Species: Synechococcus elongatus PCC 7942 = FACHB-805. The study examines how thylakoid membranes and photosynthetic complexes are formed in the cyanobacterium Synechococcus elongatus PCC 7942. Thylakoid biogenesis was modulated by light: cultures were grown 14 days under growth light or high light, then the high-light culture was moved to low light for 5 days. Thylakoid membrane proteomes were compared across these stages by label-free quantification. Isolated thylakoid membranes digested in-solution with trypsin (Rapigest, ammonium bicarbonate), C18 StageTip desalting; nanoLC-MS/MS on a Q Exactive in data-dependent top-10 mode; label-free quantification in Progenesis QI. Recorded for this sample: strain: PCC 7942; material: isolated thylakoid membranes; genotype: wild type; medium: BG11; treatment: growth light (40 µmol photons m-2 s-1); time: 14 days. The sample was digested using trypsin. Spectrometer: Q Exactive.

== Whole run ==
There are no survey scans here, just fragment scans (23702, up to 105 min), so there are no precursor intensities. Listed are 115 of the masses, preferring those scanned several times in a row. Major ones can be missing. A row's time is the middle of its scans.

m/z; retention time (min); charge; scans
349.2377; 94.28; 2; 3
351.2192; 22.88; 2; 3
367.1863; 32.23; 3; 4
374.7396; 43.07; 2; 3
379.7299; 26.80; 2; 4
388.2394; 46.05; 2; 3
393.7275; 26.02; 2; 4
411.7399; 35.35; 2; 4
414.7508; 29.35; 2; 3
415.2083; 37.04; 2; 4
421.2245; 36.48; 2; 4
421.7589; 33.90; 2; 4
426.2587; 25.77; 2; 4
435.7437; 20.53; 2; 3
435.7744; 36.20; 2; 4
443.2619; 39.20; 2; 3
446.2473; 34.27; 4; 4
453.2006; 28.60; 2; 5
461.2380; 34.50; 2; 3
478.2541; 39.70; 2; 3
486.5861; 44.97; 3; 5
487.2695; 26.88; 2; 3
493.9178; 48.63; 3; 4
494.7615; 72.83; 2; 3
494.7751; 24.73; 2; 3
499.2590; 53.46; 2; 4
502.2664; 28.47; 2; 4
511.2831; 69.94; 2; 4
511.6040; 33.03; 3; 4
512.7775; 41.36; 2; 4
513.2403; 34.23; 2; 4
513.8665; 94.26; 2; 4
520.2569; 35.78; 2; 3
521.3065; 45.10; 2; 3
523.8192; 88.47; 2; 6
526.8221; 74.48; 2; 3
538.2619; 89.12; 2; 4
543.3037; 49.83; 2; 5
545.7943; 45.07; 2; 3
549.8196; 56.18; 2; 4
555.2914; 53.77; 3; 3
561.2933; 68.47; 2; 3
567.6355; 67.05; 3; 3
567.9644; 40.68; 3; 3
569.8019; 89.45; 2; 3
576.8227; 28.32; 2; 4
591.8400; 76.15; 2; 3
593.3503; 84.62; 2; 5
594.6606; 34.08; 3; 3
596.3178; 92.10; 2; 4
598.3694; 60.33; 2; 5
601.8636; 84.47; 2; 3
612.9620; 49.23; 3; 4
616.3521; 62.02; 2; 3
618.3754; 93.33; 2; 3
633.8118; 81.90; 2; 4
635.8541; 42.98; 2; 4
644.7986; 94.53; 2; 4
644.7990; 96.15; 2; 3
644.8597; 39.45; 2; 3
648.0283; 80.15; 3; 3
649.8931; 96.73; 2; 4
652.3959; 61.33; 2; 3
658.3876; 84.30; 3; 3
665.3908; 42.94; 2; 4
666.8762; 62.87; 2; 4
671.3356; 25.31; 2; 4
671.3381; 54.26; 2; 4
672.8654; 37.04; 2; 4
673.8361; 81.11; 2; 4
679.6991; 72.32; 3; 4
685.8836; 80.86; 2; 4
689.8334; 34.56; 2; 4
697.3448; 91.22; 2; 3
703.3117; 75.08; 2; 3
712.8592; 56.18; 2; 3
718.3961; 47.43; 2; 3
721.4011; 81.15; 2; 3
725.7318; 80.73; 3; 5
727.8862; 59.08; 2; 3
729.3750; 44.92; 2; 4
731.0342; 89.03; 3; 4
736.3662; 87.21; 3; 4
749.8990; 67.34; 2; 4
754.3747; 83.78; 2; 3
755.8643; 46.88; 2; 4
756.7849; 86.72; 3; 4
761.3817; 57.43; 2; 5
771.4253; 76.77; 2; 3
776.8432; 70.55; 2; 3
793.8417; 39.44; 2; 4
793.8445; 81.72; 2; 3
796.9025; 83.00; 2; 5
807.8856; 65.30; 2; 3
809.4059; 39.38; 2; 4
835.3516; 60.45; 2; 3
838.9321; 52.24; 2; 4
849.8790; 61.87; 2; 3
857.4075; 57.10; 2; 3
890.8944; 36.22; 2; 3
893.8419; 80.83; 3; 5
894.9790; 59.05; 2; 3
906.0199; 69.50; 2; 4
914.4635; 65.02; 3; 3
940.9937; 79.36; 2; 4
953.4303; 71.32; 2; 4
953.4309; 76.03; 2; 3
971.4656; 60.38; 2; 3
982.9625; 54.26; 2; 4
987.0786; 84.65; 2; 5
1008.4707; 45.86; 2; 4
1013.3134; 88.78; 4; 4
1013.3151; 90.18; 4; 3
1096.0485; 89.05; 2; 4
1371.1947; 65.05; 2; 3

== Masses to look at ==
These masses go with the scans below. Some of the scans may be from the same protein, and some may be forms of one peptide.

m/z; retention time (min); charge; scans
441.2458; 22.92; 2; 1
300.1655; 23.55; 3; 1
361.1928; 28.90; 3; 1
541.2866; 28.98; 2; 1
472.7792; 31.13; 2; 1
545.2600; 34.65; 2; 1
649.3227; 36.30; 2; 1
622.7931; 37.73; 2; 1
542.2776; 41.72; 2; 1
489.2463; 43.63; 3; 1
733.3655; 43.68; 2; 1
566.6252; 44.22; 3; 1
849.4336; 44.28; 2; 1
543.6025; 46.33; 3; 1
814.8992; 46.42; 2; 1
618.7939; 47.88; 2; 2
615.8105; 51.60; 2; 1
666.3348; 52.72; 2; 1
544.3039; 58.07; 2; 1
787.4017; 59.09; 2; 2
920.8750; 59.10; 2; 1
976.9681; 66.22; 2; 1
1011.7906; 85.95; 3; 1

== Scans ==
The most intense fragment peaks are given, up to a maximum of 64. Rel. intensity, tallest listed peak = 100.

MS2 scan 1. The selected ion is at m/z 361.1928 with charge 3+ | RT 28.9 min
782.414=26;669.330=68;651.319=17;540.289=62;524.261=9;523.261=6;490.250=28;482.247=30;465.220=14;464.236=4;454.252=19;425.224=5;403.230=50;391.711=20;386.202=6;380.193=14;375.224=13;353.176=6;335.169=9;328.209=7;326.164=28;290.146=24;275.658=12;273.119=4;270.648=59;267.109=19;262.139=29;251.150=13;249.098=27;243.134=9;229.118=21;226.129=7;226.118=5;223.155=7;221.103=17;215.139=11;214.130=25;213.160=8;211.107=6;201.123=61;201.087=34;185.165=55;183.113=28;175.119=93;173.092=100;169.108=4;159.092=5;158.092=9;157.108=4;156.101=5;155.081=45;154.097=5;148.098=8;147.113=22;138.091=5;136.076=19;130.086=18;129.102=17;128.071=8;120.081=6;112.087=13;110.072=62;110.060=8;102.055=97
What each peak is: 102.06 imm. E, 110.07 imm. H, 112.09 imm. R-NH3, 157.11 y1-H2O, 158.09 y1-NH3, 173.09 a2, 175.12 y1, 185.17 int VI-CO, 201.09 b2, 201.12 int EV-CO, 211.11 int EV-H2O, 213.16 int VI, 215.14 int IE-CO, 223.16 int HL-CO, 229.12 int EV, 243.13 int IE, 249.10 int EH-H2O, 251.15 int HL, 267.11 int EH, 270.65 y4^2, 273.12 y2-NH3, 290.15 y2, 326.16 y5-H2O^2, 335.17 y5^2, 380.19 int IEH, 386.20 y3-NH3, 391.71 y6^2, 403.23 y3, 523.26 y4-NH3, 540.29 y4, 651.32 y5-H2O, 669.33 y5, 782.41 y6
Peptide candidates:
* AEVIEHLDR 0.99

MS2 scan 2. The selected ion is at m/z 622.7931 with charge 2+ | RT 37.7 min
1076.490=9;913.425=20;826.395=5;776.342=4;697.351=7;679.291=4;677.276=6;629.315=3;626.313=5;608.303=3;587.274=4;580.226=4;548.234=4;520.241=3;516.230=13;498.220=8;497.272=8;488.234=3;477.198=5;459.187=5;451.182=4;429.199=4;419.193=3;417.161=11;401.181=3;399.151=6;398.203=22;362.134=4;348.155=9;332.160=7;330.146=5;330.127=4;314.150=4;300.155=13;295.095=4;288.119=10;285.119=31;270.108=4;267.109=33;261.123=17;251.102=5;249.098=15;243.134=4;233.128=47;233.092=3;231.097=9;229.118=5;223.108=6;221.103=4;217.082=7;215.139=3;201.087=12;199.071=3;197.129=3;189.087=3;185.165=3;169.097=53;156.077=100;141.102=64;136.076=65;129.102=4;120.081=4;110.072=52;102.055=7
What each peak is: 102.06 imm. E, 110.07 imm. H, 136.08 imm. Y, 141.10 a2, 156.08 y1, 169.10 b2, 189.09 int SE-CO, 199.07 int SE-H2O, 201.09 int EA, 215.14 int IE-CO, 217.08 int SE, 223.11 int YS-CO, 229.12 int EV, 233.09 int YS-H2O, 233.13 int PY-CO, 243.13 int IE, 251.10 int YS, 261.12 int PY, 267.11 y2-H2O, 270.11 int SEA-H2O, 285.12 y2, 288.12 int SEA, 300.16 int AEV, 314.15 b3-H2O, 330.13 int EAE, 330.15 int PYS-H2O, 332.16 b3, 348.16 int PYS, 398.20 y3, 401.18 b4-H2O, 417.16 int SEAE, 419.19 b4, 429.20 int EAEV, 451.18 int YSEA, 477.20 int PYSE, 497.27 y4, 520.24 a5, 548.23 b5, 587.27 y10^2, 608.30 y5-H2O, 626.31 y5, 677.28 int PYSEAE, 697.35 y6, 826.40 y7, 913.43 y8, 1076.49 y9
Peptide candidates:
* APYSEAEVIEH 0.99

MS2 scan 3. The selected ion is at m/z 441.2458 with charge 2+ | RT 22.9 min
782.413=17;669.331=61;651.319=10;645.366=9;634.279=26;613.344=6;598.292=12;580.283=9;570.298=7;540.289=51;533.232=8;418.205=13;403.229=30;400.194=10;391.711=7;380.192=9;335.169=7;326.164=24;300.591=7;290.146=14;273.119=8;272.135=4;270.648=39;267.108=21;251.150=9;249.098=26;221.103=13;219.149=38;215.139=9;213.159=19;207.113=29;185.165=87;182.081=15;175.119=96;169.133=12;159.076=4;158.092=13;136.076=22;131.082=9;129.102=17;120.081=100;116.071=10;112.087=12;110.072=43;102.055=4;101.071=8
Compared with scan 1, this peptide measures about 200.08 Da lighter. The peaks in common include scan 1's y2, y3, y4, y4^2, y5, y5^2, y6 and y6^2.
What each peak is: 102.06 imm. E, 110.07 imm. H, 112.09 imm. R-NH3, 158.09 y1-NH3, 175.12 y1, 185.17 a2, 213.16 b2, 249.10 int EH-H2O, 251.15 int HL, 267.11 int EH, 270.65 y4^2, 272.14 y2-H2O, 273.12 y2-NH3, 290.15 y2, 326.16 y5-H2O^2, 335.17 y5^2, 380.19 int IEH, 391.71 y6^2, 403.23 y3, 540.29 y4, 651.32 y5-H2O, 669.33 y5, 782.41 y6
Peptide candidates:
* VIEHLDR 0.99

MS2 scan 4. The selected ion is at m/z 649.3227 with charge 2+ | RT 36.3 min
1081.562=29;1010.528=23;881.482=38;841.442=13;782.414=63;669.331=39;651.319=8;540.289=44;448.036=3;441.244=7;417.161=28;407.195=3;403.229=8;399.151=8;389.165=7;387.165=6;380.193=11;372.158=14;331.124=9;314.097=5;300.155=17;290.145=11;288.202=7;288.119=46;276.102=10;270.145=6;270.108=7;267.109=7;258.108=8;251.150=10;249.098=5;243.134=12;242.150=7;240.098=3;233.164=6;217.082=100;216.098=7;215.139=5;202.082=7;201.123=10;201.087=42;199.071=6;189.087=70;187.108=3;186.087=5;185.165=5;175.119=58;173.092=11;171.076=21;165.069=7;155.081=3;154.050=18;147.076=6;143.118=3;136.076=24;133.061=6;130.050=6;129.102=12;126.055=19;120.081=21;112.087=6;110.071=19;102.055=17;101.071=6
Compared with scan 1, the neutral mass is about 216.07 Da heavier. Recurring here: that scan's y1, y2, y3, y4, y5 and y6. Moved by the same mass: scan 1's b2 to 417.16 (b4 here).
What each peak is: 102.06 imm. E, 110.07 imm. H, 112.09 imm. R-NH3, 173.09 int EA-CO, 175.12 y1, 189.09 a2, 199.07 b2-H2O, 201.09 int EA, 215.14 int IE-CO, 217.08 b2, 243.13 int IE, 249.10 int EH-H2O, 251.15 int HL, 267.11 int EH, 270.11 b3-H2O, 288.12 b3, 290.15 y2, 300.16 int AEV, 380.19 int IEH, 389.17 a4, 399.15 b4-H2O, 403.23 y3, 417.16 b4, 441.24 y7^2, 540.29 y4, 651.32 y5-H2O, 669.33 y5, 782.41 y6, 881.48 y7, 1010.53 y8, 1081.56 y9
Peptide candidates:
* SEAEVIEHLDR 0.99

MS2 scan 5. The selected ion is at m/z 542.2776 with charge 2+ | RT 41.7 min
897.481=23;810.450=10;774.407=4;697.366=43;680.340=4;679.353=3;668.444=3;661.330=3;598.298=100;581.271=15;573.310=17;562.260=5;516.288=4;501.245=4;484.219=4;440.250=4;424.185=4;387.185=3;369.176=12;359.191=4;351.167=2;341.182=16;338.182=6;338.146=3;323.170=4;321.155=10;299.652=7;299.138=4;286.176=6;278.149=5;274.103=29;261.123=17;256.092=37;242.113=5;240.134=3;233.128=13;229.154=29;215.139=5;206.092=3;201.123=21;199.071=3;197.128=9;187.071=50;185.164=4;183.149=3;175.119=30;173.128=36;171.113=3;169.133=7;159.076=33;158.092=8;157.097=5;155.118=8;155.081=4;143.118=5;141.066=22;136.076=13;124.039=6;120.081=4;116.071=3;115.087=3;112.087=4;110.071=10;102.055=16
What each peak is: 102.06 imm. E, 112.09 imm. R-NH3, 136.08 imm. Y, 158.09 y1-NH3, 159.08 a2, 169.13 int VP-CO, 173.13 int SI-CO, 175.12 y1, 187.07 b2, 197.13 int VP, 201.12 int SI, 233.13 int PY-CO, 256.09 b3-H2O, 261.12 int PY, 274.10 b3, 299.65 y4^2, 321.16 y2-NH3, 338.18 y2, 359.19 a4, 369.18 b4-H2O, 387.19 b4, 424.19 int PYY, 484.22 y3-NH3, 501.25 y3, 581.27 y4-NH3, 598.30 y4, 680.34 y5-NH3, 697.37 y5, 810.45 y6, 897.48 y7
Peptide candidates:
* GESIVPYYR 0.99

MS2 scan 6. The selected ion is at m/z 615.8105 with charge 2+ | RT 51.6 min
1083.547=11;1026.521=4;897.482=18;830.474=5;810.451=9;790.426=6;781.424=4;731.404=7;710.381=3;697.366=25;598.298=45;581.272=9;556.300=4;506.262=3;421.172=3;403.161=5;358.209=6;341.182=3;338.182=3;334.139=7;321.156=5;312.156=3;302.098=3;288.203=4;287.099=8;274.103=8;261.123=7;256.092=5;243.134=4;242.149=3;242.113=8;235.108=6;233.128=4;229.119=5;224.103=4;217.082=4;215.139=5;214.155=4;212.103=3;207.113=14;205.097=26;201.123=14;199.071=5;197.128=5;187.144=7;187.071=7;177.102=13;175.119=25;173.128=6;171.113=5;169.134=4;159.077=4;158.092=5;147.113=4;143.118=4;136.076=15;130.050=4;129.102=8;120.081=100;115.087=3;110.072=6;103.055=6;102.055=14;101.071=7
Relative to scan 5, the neutral mass is about 147.07 Da heavier. The peaks in common include that scan's y1, y2, y4, y5, y6 and y7. Moved by the same mass: that scan's b2 to 334.14 (b3 here), b3 to 421.17 (b4 here).
What each peak is: 102.06 imm. E, 120.08 imm. F, 136.08 imm. Y, 158.09 y1-NH3, 159.08 int GE-CO, 169.13 int VP-CO, 173.13 int SI-CO, 175.12 y1, 177.10 a2, 187.07 int GE, 197.13 int VP, 199.07 int ES-H2O, 201.12 int SI, 205.10 b2, 217.08 int ES, 233.13 int PY-CO, 256.09 int GES-H2O, 261.12 int PY, 274.10 int GES, 321.16 y2-NH3, 334.14 b3, 338.18 y2, 403.16 b4-H2O, 421.17 b4, 581.27 y4-NH3, 598.30 y4, 697.37 y5, 810.45 y6, 897.48 y7, 1026.52 y8, 1083.55 y9
Peptide candidates:
* FGESIVPYYR 0.99

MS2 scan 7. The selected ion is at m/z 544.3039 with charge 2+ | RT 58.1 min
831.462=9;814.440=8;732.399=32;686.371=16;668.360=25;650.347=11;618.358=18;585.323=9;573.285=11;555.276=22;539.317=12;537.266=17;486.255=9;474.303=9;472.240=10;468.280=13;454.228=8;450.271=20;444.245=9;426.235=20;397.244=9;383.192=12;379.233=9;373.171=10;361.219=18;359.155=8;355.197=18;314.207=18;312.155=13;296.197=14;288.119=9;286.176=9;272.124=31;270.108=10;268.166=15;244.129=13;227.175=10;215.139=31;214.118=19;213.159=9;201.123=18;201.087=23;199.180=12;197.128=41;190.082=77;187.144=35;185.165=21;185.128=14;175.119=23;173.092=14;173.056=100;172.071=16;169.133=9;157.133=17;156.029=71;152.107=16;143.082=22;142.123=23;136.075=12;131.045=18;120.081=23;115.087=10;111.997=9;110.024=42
What each peak is: 172.07 y2-H2O, 173.06 y2-NH3, 187.14 a2, 190.08 y2, 197.13 b2-H2O, 215.14 b2, 244.13 int TAA, 268.17 b3-H2O, 270.11 int AES-H2O, 272.12 y3-NH3, 286.18 b3, 288.12 int AES, 296.20 int SLL-H2O, 314.21 int SLL, 359.16 int AAES, 373.17 int TAAE, 486.26 b5, 555.28 b6-H2O, 573.29 b6, 585.32 y6-NH3, 668.36 b7-H2O, 686.37 b7
Peptide candidates:
* LTAAESLLVNG 0.99

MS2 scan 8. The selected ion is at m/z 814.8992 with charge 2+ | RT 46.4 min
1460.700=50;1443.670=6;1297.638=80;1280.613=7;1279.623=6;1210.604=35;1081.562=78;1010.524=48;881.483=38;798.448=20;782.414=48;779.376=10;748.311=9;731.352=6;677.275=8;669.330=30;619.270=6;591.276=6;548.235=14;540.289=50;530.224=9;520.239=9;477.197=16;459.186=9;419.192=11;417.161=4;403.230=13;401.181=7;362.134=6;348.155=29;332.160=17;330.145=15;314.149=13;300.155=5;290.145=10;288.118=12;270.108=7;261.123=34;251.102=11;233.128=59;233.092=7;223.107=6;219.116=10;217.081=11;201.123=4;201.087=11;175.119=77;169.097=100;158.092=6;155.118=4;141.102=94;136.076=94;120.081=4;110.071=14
Compared with scan 4, this peptide measures about 331.15 Da heavier. Recurring here: scan 4's y2, y3, y4, y5, y6, y7, y8 and y9. Shifted by that mass: that scan's b2 to 548.24 (b5 here), b3 to 619.27 (b6 here), b4 to 748.31 (b7 here).
What each peak is: 110.07 imm. H, 136.08 imm. Y, 141.10 a2, 158.09 y1-NH3, 169.10 b2, 175.12 y1, 201.09 int EA, 217.08 int SE, 223.11 int YS-CO, 233.09 int YS-H2O, 233.13 int PY-CO, 251.10 int YS, 261.12 int PY, 270.11 int SEA-H2O, 288.12 int SEA, 290.15 y2, 300.16 int AEV, 314.15 b3-H2O, 330.15 int PYS-H2O, 332.16 b3, 348.16 int PYS, 401.18 b4-H2O, 403.23 y3, 417.16 int SEAE, 419.19 b4, 477.20 int PYSE, 520.24 a5, 530.22 b5-H2O, 540.29 y4, 548.24 b5, 591.28 a6, 619.27 b6, 669.33 y5, 677.28 int PYSEAE, 748.31 b7, 779.38 y13^2, 782.41 y6, 881.48 y7, 1010.52 y8, 1081.56 y9, 1210.60 y10, 1279.62 y11-H2O, 1280.61 y11-NH3, 1297.64 y11, 1443.67 y12-NH3, 1460.70 y12
Peptide candidates:
* APYSEAEVIEHLDR 0.99

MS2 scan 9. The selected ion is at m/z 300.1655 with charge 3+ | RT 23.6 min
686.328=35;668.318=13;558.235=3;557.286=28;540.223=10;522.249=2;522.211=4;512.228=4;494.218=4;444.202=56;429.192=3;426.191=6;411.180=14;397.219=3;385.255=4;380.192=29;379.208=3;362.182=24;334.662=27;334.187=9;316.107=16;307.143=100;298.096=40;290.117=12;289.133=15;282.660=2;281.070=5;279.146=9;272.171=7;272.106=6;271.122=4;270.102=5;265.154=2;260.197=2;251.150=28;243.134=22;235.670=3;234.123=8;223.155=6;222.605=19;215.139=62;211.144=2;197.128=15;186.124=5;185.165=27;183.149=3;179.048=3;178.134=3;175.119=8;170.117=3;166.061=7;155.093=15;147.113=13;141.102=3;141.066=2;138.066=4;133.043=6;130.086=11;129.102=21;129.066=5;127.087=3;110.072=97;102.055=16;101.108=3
What each peak is: 101.11 imm. K, 102.06 imm. E, 110.07 imm. H, 129.10 y1-H2O, 130.09 y1-NH3, 133.04 imm. C(cam), 147.11 y1, 185.17 a2, 215.14 int IE-CO, 222.61 y3^2, 223.16 int LH-CO, 243.13 int IE, 251.15 int LH, 270.10 int HC(cam)-CO, 279.15 y4^2, 289.13 y2-H2O, 290.12 y2-NH3, 298.10 int HC(cam), 307.14 y2, 334.66 y5-H2O^2, 362.18 int ELH-H2O, 380.19 int ELH, 411.18 int LHC(cam), 426.19 y3-H2O, 444.20 y3, 540.22 int ELHC(cam), 557.29 y4, 668.32 y5-H2O, 686.33 y5
Peptide candidates:
* VIELHC(cam)K 0.99

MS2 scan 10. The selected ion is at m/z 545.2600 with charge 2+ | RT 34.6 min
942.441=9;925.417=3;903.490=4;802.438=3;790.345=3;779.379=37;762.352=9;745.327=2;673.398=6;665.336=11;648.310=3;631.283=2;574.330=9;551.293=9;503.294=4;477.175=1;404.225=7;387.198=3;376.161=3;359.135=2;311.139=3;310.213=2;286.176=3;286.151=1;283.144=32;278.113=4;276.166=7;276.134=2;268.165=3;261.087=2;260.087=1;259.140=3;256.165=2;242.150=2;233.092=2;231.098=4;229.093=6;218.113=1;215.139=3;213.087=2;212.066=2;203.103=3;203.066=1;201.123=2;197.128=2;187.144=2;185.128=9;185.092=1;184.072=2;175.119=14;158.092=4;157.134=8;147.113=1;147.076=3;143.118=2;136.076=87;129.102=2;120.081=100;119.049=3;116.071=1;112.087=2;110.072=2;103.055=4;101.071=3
What each peak is: 101.07 imm. Q, 112.09 imm. R-NH3, 120.08 imm. F, 136.08 imm. Y, 158.09 y1-NH3, 175.12 y1, 229.09 int NN, 259.14 y2-NH3, 276.13 int FQ, 276.17 y2, 278.11 int YN, 283.14 a2, 311.14 b2, 376.16 int NNF, 387.20 y3-NH3, 404.23 y3, 551.29 y4, 648.31 y5-NH3, 665.34 y5, 762.35 y6-NH3, 779.38 y6, 925.42 y7-NH3, 942.44 y7
Peptide candidates:
* FYNNFQTR 0.99

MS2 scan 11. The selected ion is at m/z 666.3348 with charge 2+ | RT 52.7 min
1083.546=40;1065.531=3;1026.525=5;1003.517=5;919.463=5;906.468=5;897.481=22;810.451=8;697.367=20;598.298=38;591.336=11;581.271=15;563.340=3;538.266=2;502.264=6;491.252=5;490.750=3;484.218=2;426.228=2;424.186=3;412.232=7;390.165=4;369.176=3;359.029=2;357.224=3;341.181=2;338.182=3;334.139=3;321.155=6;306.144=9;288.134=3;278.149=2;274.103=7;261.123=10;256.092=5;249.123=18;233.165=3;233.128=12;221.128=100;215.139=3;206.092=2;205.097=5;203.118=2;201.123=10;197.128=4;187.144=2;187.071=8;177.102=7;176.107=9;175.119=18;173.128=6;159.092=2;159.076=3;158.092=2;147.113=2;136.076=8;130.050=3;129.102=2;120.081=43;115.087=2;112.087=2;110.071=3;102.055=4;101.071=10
Relative to scan 6, the neutral mass is about 101.05 Da heavier. Shared peaks include scan 6's y1, y2, y4, y5, y6, y7, y8 and y9. Shifted by that mass: scan 6's b2 to 306.14 (b3 here).
What each peak is: 102.06 imm. E, 112.09 imm. R-NH3, 120.08 imm. F, 136.08 imm. Y, 158.09 y1-NH3, 159.08 int GE-CO, 173.13 int SI-CO, 175.12 y1, 177.10 int FG-CO, 187.07 int GE, 197.13 int VP, 201.12 int SI, 205.10 int FG, 221.13 a2, 233.13 int PY-CO, 249.12 b2, 256.09 int GES-H2O, 261.12 int PY, 274.10 int GES, 278.15 a3, 288.13 b3-H2O, 306.14 b3, 321.16 y2-NH3, 334.14 int FGE, 338.18 y2, 424.19 int PYY, 484.22 y3-NH3, 581.27 y4-NH3, 598.30 y4, 697.37 y5, 810.45 y6, 897.48 y7, 1026.53 y8, 1065.53 y9-H2O, 1083.55 y9
Peptide candidates:
* TFGESIVPYYR 0.99

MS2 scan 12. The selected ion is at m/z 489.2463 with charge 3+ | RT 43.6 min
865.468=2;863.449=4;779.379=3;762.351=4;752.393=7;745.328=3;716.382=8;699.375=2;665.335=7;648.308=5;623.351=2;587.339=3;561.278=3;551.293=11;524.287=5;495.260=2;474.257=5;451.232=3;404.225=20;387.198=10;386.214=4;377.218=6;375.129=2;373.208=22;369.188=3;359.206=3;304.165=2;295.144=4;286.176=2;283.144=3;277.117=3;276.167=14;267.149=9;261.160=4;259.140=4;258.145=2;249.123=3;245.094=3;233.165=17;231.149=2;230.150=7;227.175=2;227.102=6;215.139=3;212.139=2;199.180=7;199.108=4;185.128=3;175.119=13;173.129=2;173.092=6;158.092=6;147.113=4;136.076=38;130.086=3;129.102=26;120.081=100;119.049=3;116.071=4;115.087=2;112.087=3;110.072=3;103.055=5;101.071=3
Compared with scan 10, the neutral mass is about 376.21 Da heavier. Shared peaks include scan 10's y1, y2, y3, y4, y5 and y6.
What each peak is: 101.07 imm. Q, 112.09 imm. R-NH3, 120.08 imm. F, 136.08 imm. Y, 158.09 y1-NH3, 175.12 y1, 212.14 b2-H2O, 230.15 b2, 259.14 y2-NH3, 267.15 int FF-CO, 276.17 y2, 295.14 int FF, 359.21 b3-H2O, 377.22 b3, 386.21 y3-H2O, 387.20 y3-NH3, 404.23 y3, 524.29 b4, 551.29 y4, 648.31 y5-NH3, 665.34 y5, 762.35 y6-NH3, 779.38 y6
Peptide candidates:
* TKFFYNNFQTR 0.99

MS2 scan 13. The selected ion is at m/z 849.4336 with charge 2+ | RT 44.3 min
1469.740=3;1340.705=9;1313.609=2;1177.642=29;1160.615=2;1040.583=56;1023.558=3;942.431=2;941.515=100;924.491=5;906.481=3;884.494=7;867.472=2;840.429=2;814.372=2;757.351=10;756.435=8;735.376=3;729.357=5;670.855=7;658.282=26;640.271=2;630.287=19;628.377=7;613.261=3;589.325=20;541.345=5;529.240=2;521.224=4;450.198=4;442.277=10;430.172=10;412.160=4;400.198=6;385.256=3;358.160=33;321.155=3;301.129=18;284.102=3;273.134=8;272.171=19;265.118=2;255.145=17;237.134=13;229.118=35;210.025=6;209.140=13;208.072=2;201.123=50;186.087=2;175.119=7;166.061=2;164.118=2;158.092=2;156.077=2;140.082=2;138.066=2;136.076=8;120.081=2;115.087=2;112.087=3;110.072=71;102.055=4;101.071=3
What each peak is: 101.07 imm. Q, 102.06 imm. E, 110.07 imm. H, 112.09 imm. R-NH3, 136.08 imm. Y, 158.09 y1-NH3, 175.12 y1, 186.09 int GQ, 201.12 a2, 209.14 int HV-CO, 229.12 b2, 237.13 int HV, 255.15 y2-NH3, 272.17 y2, 273.13 int YH-CO, 301.13 int YH, 358.16 b3, 385.26 y3, 400.20 int YHV, 412.16 int EYH-H2O, 430.17 int EYH, 442.28 y4, 521.22 b4, 529.24 int EYHV, 541.35 y5, 589.33 y11^2, 628.38 y6, 630.29 a5, 640.27 b5-H2O, 658.28 b5, 670.86 y12^2, 729.36 a6, 735.38 y13^2, 756.44 y7, 757.35 b6, 814.37 b7, 840.43 precursor-H2O^2, 867.47 y8-NH3, 884.49 y8, 924.49 y9-NH3, 941.52 y9, 942.43 b8, 1023.56 y10-NH3, 1040.58 y10, 1160.62 y11-NH3, 1177.64 y11, 1313.61 b12, 1340.71 y12, 1469.74 y13
Peptide candidates:
* DIEYHVGQQSVGLPR 0.99

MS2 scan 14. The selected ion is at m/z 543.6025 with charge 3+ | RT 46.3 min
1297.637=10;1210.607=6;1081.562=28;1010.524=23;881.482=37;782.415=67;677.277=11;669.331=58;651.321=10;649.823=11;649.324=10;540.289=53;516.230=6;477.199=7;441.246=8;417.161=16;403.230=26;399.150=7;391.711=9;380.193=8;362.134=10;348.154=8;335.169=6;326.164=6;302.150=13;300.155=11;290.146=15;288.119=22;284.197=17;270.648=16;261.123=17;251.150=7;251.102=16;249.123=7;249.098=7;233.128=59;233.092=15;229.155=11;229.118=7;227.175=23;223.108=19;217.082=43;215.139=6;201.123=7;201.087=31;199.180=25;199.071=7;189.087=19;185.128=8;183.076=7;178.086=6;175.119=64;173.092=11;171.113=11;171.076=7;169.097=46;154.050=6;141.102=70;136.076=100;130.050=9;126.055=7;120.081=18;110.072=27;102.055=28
Same neutral mass as scan 8, at another charge and at about the same time. Shared peaks include that scan's y4, y5, y6, y7, y8, y9, y10 and y11.
What each peak is: 102.06 imm. E, 110.07 imm. H, 136.08 imm. Y, 141.10 a2, 169.10 b2, 173.09 int EA-CO, 175.12 y1, 183.08 int EA-H2O, 189.09 int SE-CO, 199.07 int SE-H2O, 201.09 int EA, 201.12 int EV-CO, 217.08 int SE, 223.11 int YS-CO, 229.12 int EV, 233.09 int YS-H2O, 233.13 int PY-CO, 251.10 int YS, 251.15 int HL, 261.12 int PY, 270.65 y4^2, 288.12 int SEA, 290.15 y2, 300.16 int AEV, 326.16 y5-H2O^2, 335.17 y5^2, 348.15 int PYS, 380.19 int IEH, 391.71 y6^2, 403.23 y3, 417.16 int SEAE, 441.25 y7^2, 477.20 int PYSE, 540.29 y4, 649.32 y11^2, 649.82 y11^2 13C, 651.32 y5-H2O, 669.33 y5, 677.28 int PYSEAE, 782.42 y6, 881.48 y7, 1010.52 y8, 1081.56 y9, 1210.61 y10, 1297.64 y11
Peptide candidates:
* APYSEAEVIEHLDR 0.99

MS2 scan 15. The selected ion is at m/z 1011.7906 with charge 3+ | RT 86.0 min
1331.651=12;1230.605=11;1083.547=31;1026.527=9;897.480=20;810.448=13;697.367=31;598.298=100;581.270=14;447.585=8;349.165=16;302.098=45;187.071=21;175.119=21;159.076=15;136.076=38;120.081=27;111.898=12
Relative to scan 11, the neutral mass is about 1701.69 Da heavier. Shared peaks include that scan's y1, y4, y5, y6, y7, y8 and y9.
What each peak is: 120.08 imm. F, 136.08 imm. Y, 159.08 a2, 175.12 y1, 187.07 b2, 302.10 b3, 581.27 y4-NH3, 598.30 y4, 697.37 y5, 810.45 y6, 897.48 y7, 1026.53 y8, 1083.55 y9, 1230.61 y10, 1331.65 y11
Peptide candidates:
* DADVDSYIDSSEYLETFGESIVPYYR 0.90

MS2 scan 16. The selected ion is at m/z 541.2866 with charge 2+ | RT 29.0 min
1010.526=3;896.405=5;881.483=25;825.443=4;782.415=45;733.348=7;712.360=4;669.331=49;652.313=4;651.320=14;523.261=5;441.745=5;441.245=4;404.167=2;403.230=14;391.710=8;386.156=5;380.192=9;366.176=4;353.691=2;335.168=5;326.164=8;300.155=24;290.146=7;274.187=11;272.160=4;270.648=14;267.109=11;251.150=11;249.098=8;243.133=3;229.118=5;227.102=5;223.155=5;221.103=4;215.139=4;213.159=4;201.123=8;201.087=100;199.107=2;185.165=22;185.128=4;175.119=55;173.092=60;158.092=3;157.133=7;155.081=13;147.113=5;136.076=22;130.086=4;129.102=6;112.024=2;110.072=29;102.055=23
The same neutral mass as scan 1, in a different charge state and at about the same time. The peaks in common include that scan's y1, y2, y3, y4^2, y5, y5^2, y6 and y6^2.
What each peak is: 102.06 imm. E, 110.07 imm. H, 158.09 y1-NH3, 173.09 a2, 175.12 y1, 185.17 int VI-CO, 201.09 b2, 201.12 int EV-CO, 213.16 int VI, 215.14 int IE-CO, 223.16 int HL-CO, 229.12 int EV, 243.13 int IE, 249.10 int EH-H2O, 251.15 int HL, 267.11 int EH, 270.65 y4^2, 272.16 a3, 290.15 y2, 300.16 b3, 326.16 y5-H2O^2, 335.17 y5^2, 366.18 int HLD, 380.19 int IEH, 391.71 y6^2, 403.23 y3, 441.25 y7^2, 523.26 y4-NH3, 651.32 y5-H2O, 669.33 y5, 782.42 y6, 881.48 y7, 1010.53 y8
Peptide candidates:
* AEVIEHLDR 0.99

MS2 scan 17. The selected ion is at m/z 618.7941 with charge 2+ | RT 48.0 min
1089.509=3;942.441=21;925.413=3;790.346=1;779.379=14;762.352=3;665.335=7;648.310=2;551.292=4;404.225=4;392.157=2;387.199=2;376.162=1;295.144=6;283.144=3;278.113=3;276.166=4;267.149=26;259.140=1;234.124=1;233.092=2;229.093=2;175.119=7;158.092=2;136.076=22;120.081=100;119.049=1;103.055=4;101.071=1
Against scan 10, the neutral mass is about 147.07 Da heavier. Recurring here: scan 10's y1, y2, y3, y4, y5, y6 and y7.
What each peak is: 101.07 imm. Q, 120.08 imm. F, 136.08 imm. Y, 158.09 y1-NH3, 175.12 y1, 229.09 int NN, 259.14 y2-NH3, 267.15 a2, 276.17 y2, 278.11 int YN, 295.14 b2, 376.16 int NNF, 387.20 y3-NH3, 392.16 int YNN, 404.23 y3, 551.29 y4, 648.31 y5-NH3, 665.34 y5, 762.35 y6-NH3, 779.38 y6, 925.41 y7-NH3, 942.44 y7, 1089.51 y8
Peptide candidates:
* FFYNNFQTR 0.99

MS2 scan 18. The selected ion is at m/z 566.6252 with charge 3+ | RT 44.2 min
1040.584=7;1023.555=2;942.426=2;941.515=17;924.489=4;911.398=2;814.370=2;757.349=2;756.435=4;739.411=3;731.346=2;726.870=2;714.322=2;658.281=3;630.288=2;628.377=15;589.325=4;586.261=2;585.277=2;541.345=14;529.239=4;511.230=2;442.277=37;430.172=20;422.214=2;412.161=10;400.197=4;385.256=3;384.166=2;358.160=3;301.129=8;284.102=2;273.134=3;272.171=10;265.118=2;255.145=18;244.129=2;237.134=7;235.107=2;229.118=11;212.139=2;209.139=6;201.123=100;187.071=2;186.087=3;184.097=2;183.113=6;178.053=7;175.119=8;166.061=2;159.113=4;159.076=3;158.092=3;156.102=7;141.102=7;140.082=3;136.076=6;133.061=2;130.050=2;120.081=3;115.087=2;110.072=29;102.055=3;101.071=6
Same neutral mass as scan 13, at another charge and at about the same time. Recurring here: that scan's y3, y4, y5, y6, y7, y9, y10 and y11^2.
What each peak is: 101.07 imm. Q, 102.06 imm. E, 110.07 imm. H, 136.08 imm. Y, 158.09 y1-NH3, 175.12 y1, 186.09 int GQ, 201.12 a2, 209.14 int HV-CO, 229.12 b2, 237.13 int HV, 244.13 int SVG, 255.15 y2-NH3, 272.17 y2, 273.13 int YH-CO, 301.13 int YH, 358.16 b3, 385.26 y3, 400.20 int YHV, 412.16 int EYH-H2O, 422.21 int HVGQ, 430.17 int EYH, 442.28 y4, 529.24 int EYHV, 541.35 y5, 589.33 y11^2, 628.38 y6, 630.29 a5, 658.28 b5, 726.87 y13-NH3^2, 739.41 y7-NH3, 756.44 y7, 757.35 b6, 814.37 b7, 924.49 y9-NH3, 941.52 y9, 942.43 b8, 1023.56 y10-NH3, 1040.58 y10
Peptide candidates:
* DIEYHVGQQSVGLPR 0.99

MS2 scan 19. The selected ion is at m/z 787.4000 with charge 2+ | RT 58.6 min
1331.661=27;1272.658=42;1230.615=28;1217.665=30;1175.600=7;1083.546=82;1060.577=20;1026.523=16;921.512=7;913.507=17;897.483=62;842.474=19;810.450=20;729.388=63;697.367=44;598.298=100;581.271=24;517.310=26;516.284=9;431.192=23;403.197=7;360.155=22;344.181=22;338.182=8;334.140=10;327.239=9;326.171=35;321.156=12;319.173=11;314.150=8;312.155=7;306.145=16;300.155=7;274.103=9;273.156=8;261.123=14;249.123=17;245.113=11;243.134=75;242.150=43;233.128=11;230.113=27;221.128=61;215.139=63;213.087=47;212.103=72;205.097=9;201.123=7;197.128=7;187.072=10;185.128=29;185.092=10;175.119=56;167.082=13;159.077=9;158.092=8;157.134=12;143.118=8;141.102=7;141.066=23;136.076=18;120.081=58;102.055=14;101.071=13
Compared with scan 11, this peptide measures about 242.13 Da heavier. Shared peaks include that scan's y1, y2, y4, y5, y6, y7, y8 and y9.
What each peak is: 102.06 imm. E, 120.08 imm. F, 136.08 imm. Y, 158.09 y1-NH3, 159.08 int GE-CO, 175.12 y1, 187.07 int GE, 197.13 int VP, 201.12 int SI, 205.10 int FG, 215.14 a2, 221.13 int TF-CO, 233.13 int PY-CO, 243.13 b2, 249.12 int TF, 261.12 int PY, 274.10 int GES, 306.15 int TFG, 321.16 y2-NH3, 326.17 b3-H2O, 334.14 int FGE, 338.18 y2, 344.18 b3, 581.27 y4-NH3, 598.30 y4, 697.37 y5, 810.45 y6, 897.48 y7, 1026.52 y8, 1083.55 y9, 1230.62 y10, 1331.66 y11
Peptide candidates:
* LETFGESIVPYYR 0.99

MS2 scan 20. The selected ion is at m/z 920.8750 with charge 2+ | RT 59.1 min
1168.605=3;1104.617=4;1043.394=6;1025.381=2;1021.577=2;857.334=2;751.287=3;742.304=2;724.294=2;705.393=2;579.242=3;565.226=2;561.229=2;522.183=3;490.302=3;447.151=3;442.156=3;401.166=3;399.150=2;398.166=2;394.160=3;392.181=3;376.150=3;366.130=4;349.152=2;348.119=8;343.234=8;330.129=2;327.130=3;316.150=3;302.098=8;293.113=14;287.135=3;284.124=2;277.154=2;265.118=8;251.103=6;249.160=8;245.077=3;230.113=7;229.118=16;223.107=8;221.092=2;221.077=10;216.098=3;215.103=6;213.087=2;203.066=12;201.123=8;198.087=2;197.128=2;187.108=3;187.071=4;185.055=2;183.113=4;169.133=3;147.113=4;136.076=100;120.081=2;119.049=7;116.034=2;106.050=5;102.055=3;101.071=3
What each peak is: 101.07 imm. Q, 102.06 imm. E, 106.05 y1, 136.08 imm. Y, 187.07 int DA, 187.11 int DV-CO, 201.12 int ID-CO, 203.07 y2-H2O, 215.10 int DV, 221.08 y2, 221.09 int GY, 223.11 int SY-CO, 229.12 int ID, 230.11 int TQ, 249.16 int YI-CO, 251.10 int SY, 265.12 a2, 277.15 int YI, 287.14 int TQG, 293.11 b2, 302.10 int DAD, 316.15 y3-H2O, 330.13 int DVD, 348.12 int DSY-H2O, 349.15 int QGY, 366.13 int DSY, 376.15 b3-H2O, 392.18 int YID, 394.16 b3, 401.17 int DADV, 561.23 b5-H2O, 579.24 b5, 724.29 b6-H2O, 742.30 b6, 857.33 b7, 1025.38 b9-H2O, 1043.39 b9
Peptide candidates:
* YETQGYDADVDSYIDS 0.99

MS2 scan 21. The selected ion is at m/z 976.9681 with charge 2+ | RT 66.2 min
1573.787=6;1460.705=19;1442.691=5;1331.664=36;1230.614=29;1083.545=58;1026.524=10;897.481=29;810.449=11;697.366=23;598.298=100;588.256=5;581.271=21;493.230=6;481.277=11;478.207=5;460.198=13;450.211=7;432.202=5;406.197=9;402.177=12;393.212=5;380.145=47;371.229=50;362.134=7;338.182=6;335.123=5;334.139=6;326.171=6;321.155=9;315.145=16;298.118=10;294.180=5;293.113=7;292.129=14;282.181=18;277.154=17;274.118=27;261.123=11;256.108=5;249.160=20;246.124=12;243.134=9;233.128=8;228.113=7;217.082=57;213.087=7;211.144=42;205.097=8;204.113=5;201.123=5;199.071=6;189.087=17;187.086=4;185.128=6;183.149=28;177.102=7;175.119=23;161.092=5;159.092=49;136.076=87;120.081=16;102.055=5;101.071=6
Compared with scan 19, the neutral mass is about 379.14 Da heavier. The peaks in common include scan 19's y4, y5, y6, y7, y8, y9, y10 and y11.
What each peak is: 102.06 imm. E, 120.08 imm. F, 136.08 imm. Y, 175.12 y1, 177.10 int FG-CO, 189.09 a2, 199.07 b2-H2O, 201.12 int SI, 205.10 int FG, 217.08 b2, 233.13 int PY-CO, 243.13 int LE, 249.16 int YL-CO, 261.12 int PY, 277.15 int YL, 293.11 int EY, 321.16 y2-NH3, 334.14 int FGE, 338.18 y2, 362.13 b3-H2O, 380.15 b3, 406.20 int EYL, 493.23 b4, 581.27 y4-NH3, 598.30 y4, 697.37 y5, 810.45 y6, 897.48 y7, 1026.52 y8, 1083.55 y9, 1230.61 y10, 1331.66 y11, 1442.69 y12-H2O, 1460.71 y12, 1573.79 y13
Peptide candidates:
* SEYLETFGESIVPYYR 0.99

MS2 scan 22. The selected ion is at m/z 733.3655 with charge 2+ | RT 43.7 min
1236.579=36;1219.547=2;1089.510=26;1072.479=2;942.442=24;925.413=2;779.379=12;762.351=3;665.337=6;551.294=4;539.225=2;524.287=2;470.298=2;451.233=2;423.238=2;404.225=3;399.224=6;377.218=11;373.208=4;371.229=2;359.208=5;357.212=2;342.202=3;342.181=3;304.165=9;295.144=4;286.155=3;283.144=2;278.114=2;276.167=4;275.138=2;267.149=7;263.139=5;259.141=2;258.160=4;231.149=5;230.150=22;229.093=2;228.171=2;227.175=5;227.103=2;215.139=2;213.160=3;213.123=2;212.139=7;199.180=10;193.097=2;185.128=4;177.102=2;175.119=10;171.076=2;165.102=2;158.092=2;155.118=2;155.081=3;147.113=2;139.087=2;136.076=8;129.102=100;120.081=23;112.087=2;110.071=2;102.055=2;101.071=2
Same neutral mass as scan 12, in a different charge state and at about the same time. The peaks in common include that scan's b3, b4, y1, y2, y3, y4, y5 and y6.
What each peak is: 101.07 imm. Q, 112.09 imm. R-NH3, 120.08 imm. F, 136.08 imm. Y, 158.09 y1-NH3, 175.12 y1, 212.14 b2-H2O, 213.12 b2-NH3, 229.09 int NN, 230.15 b2, 259.14 y2-NH3, 267.15 int FF-CO, 276.17 y2, 278.11 int YN, 295.14 int FF, 359.21 b3-H2O, 377.22 b3, 404.23 y3, 423.24 int KFF, 524.29 b4, 539.23 int FYNN, 551.29 y4, 665.34 y5, 762.35 y6-NH3, 779.38 y6, 925.41 y7-NH3, 942.44 y7, 1072.48 y8-NH3, 1089.51 y8, 1219.55 y9-NH3, 1236.58 y9
Peptide candidates:
* TKFFYNNFQTR 0.99

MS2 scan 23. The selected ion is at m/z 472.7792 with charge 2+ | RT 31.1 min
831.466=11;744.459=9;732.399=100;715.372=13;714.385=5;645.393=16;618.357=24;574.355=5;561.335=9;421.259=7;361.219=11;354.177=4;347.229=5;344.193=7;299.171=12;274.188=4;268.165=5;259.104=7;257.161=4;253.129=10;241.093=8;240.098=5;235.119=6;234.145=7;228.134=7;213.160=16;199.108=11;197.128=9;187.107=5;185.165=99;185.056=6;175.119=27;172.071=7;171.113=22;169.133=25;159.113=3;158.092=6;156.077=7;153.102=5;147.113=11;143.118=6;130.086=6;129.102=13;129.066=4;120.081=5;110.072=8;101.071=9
What each peak is: 158.09 y1-NH3, 159.11 int SV-CO, 172.07 int NG, 175.12 y1, 185.17 a2, 187.11 int SV, 213.16 b2, 241.09 int NGS-H2O, 257.16 y2-NH3, 259.10 int NGS, 274.19 y2, 344.19 y3-NH3, 361.22 y3, 561.34 y5, 618.36 y6, 714.39 y7-H2O, 715.37 y7-NH3, 732.40 y7, 831.47 y8
Peptide candidates:
* LVNGSISVR 0.99

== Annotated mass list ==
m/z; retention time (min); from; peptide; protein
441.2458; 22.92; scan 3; VIEHLDR; Phycobilisome rod linker polypeptide (Q31PD9)
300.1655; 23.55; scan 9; VIELHC(cam)K; Phycobilisome rod linker polypeptide (Q31PD9)
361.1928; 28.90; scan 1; AEVIEHLDR; Phycobilisome rod linker polypeptide (Q31PD9)
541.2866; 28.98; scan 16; AEVIEHLDR; Phycobilisome rod linker polypeptide (Q31PD9)
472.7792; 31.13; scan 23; LVNGSISVR; Phycobilisome rod linker polypeptide (Q31PD9)
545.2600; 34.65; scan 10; FYNNFQTR; Phycobilisome rod linker polypeptide (Q31PD9)
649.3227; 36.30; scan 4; SEAEVIEHLDR; Phycobilisome rod linker polypeptide (Q31PD9)
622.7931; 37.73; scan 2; APYSEAEVIEH; Phycobilisome rod linker polypeptide (Q31PD9)
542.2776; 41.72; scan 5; GESIVPYYR; Phycobilisome rod linker polypeptide (Q31PD9)
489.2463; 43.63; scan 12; TKFFYNNFQTR; Phycobilisome rod linker polypeptide (Q31PD9)
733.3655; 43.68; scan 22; TKFFYNNFQTR; Phycobilisome rod linker polypeptide (Q31PD9)
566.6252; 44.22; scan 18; DIEYHVGQQSVGLPR; Phycobilisome rod linker polypeptide (Q31PD9)
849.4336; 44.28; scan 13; DIEYHVGQQSVGLPR; Phycobilisome rod linker polypeptide (Q31PD9)
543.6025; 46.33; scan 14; APYSEAEVIEHLDR; Phycobilisome rod linker polypeptide (Q31PD9)
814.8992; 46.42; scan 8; APYSEAEVIEHLDR; Phycobilisome rod linker polypeptide (Q31PD9)
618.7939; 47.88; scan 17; FFYNNFQTR; Phycobilisome rod linker polypeptide (Q31PD9)
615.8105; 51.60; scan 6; FGESIVPYYR; Phycobilisome rod linker polypeptide (Q31PD9)
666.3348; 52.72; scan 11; TFGESIVPYYR; Phycobilisome rod linker polypeptide (Q31PD9)
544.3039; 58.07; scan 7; LTAAESLLVNG; Phycobilisome rod linker polypeptide (Q31PD9)
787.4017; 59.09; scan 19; LETFGESIVPYYR; Phycobilisome rod linker polypeptide (Q31PD9)
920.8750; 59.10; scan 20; YETQGYDADVDSYIDS; Phycobilisome rod linker polypeptide (Q31PD9)
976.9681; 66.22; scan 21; SEYLETFGESIVPYYR; Phycobilisome rod linker polypeptide (Q31PD9)
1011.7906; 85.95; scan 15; DADVDSYIDSSEYLETFGESIVPYYR; Phycobilisome rod linker polypeptide (Q31PD9)

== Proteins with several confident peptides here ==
- Scans 1, 2, 3, 4, 5, 6, 7, 8, 9, 10, 11, 12, 13, 14, 15, 16, 17, 18, 19, 20, 21, 22 and 23: 19 peptides of Phycobilisome rod linker polypeptide (Synpcc7942_1050, Q31PD9). These scans cover residues 55-70, 84-101 and 107-167 of its 289 residues.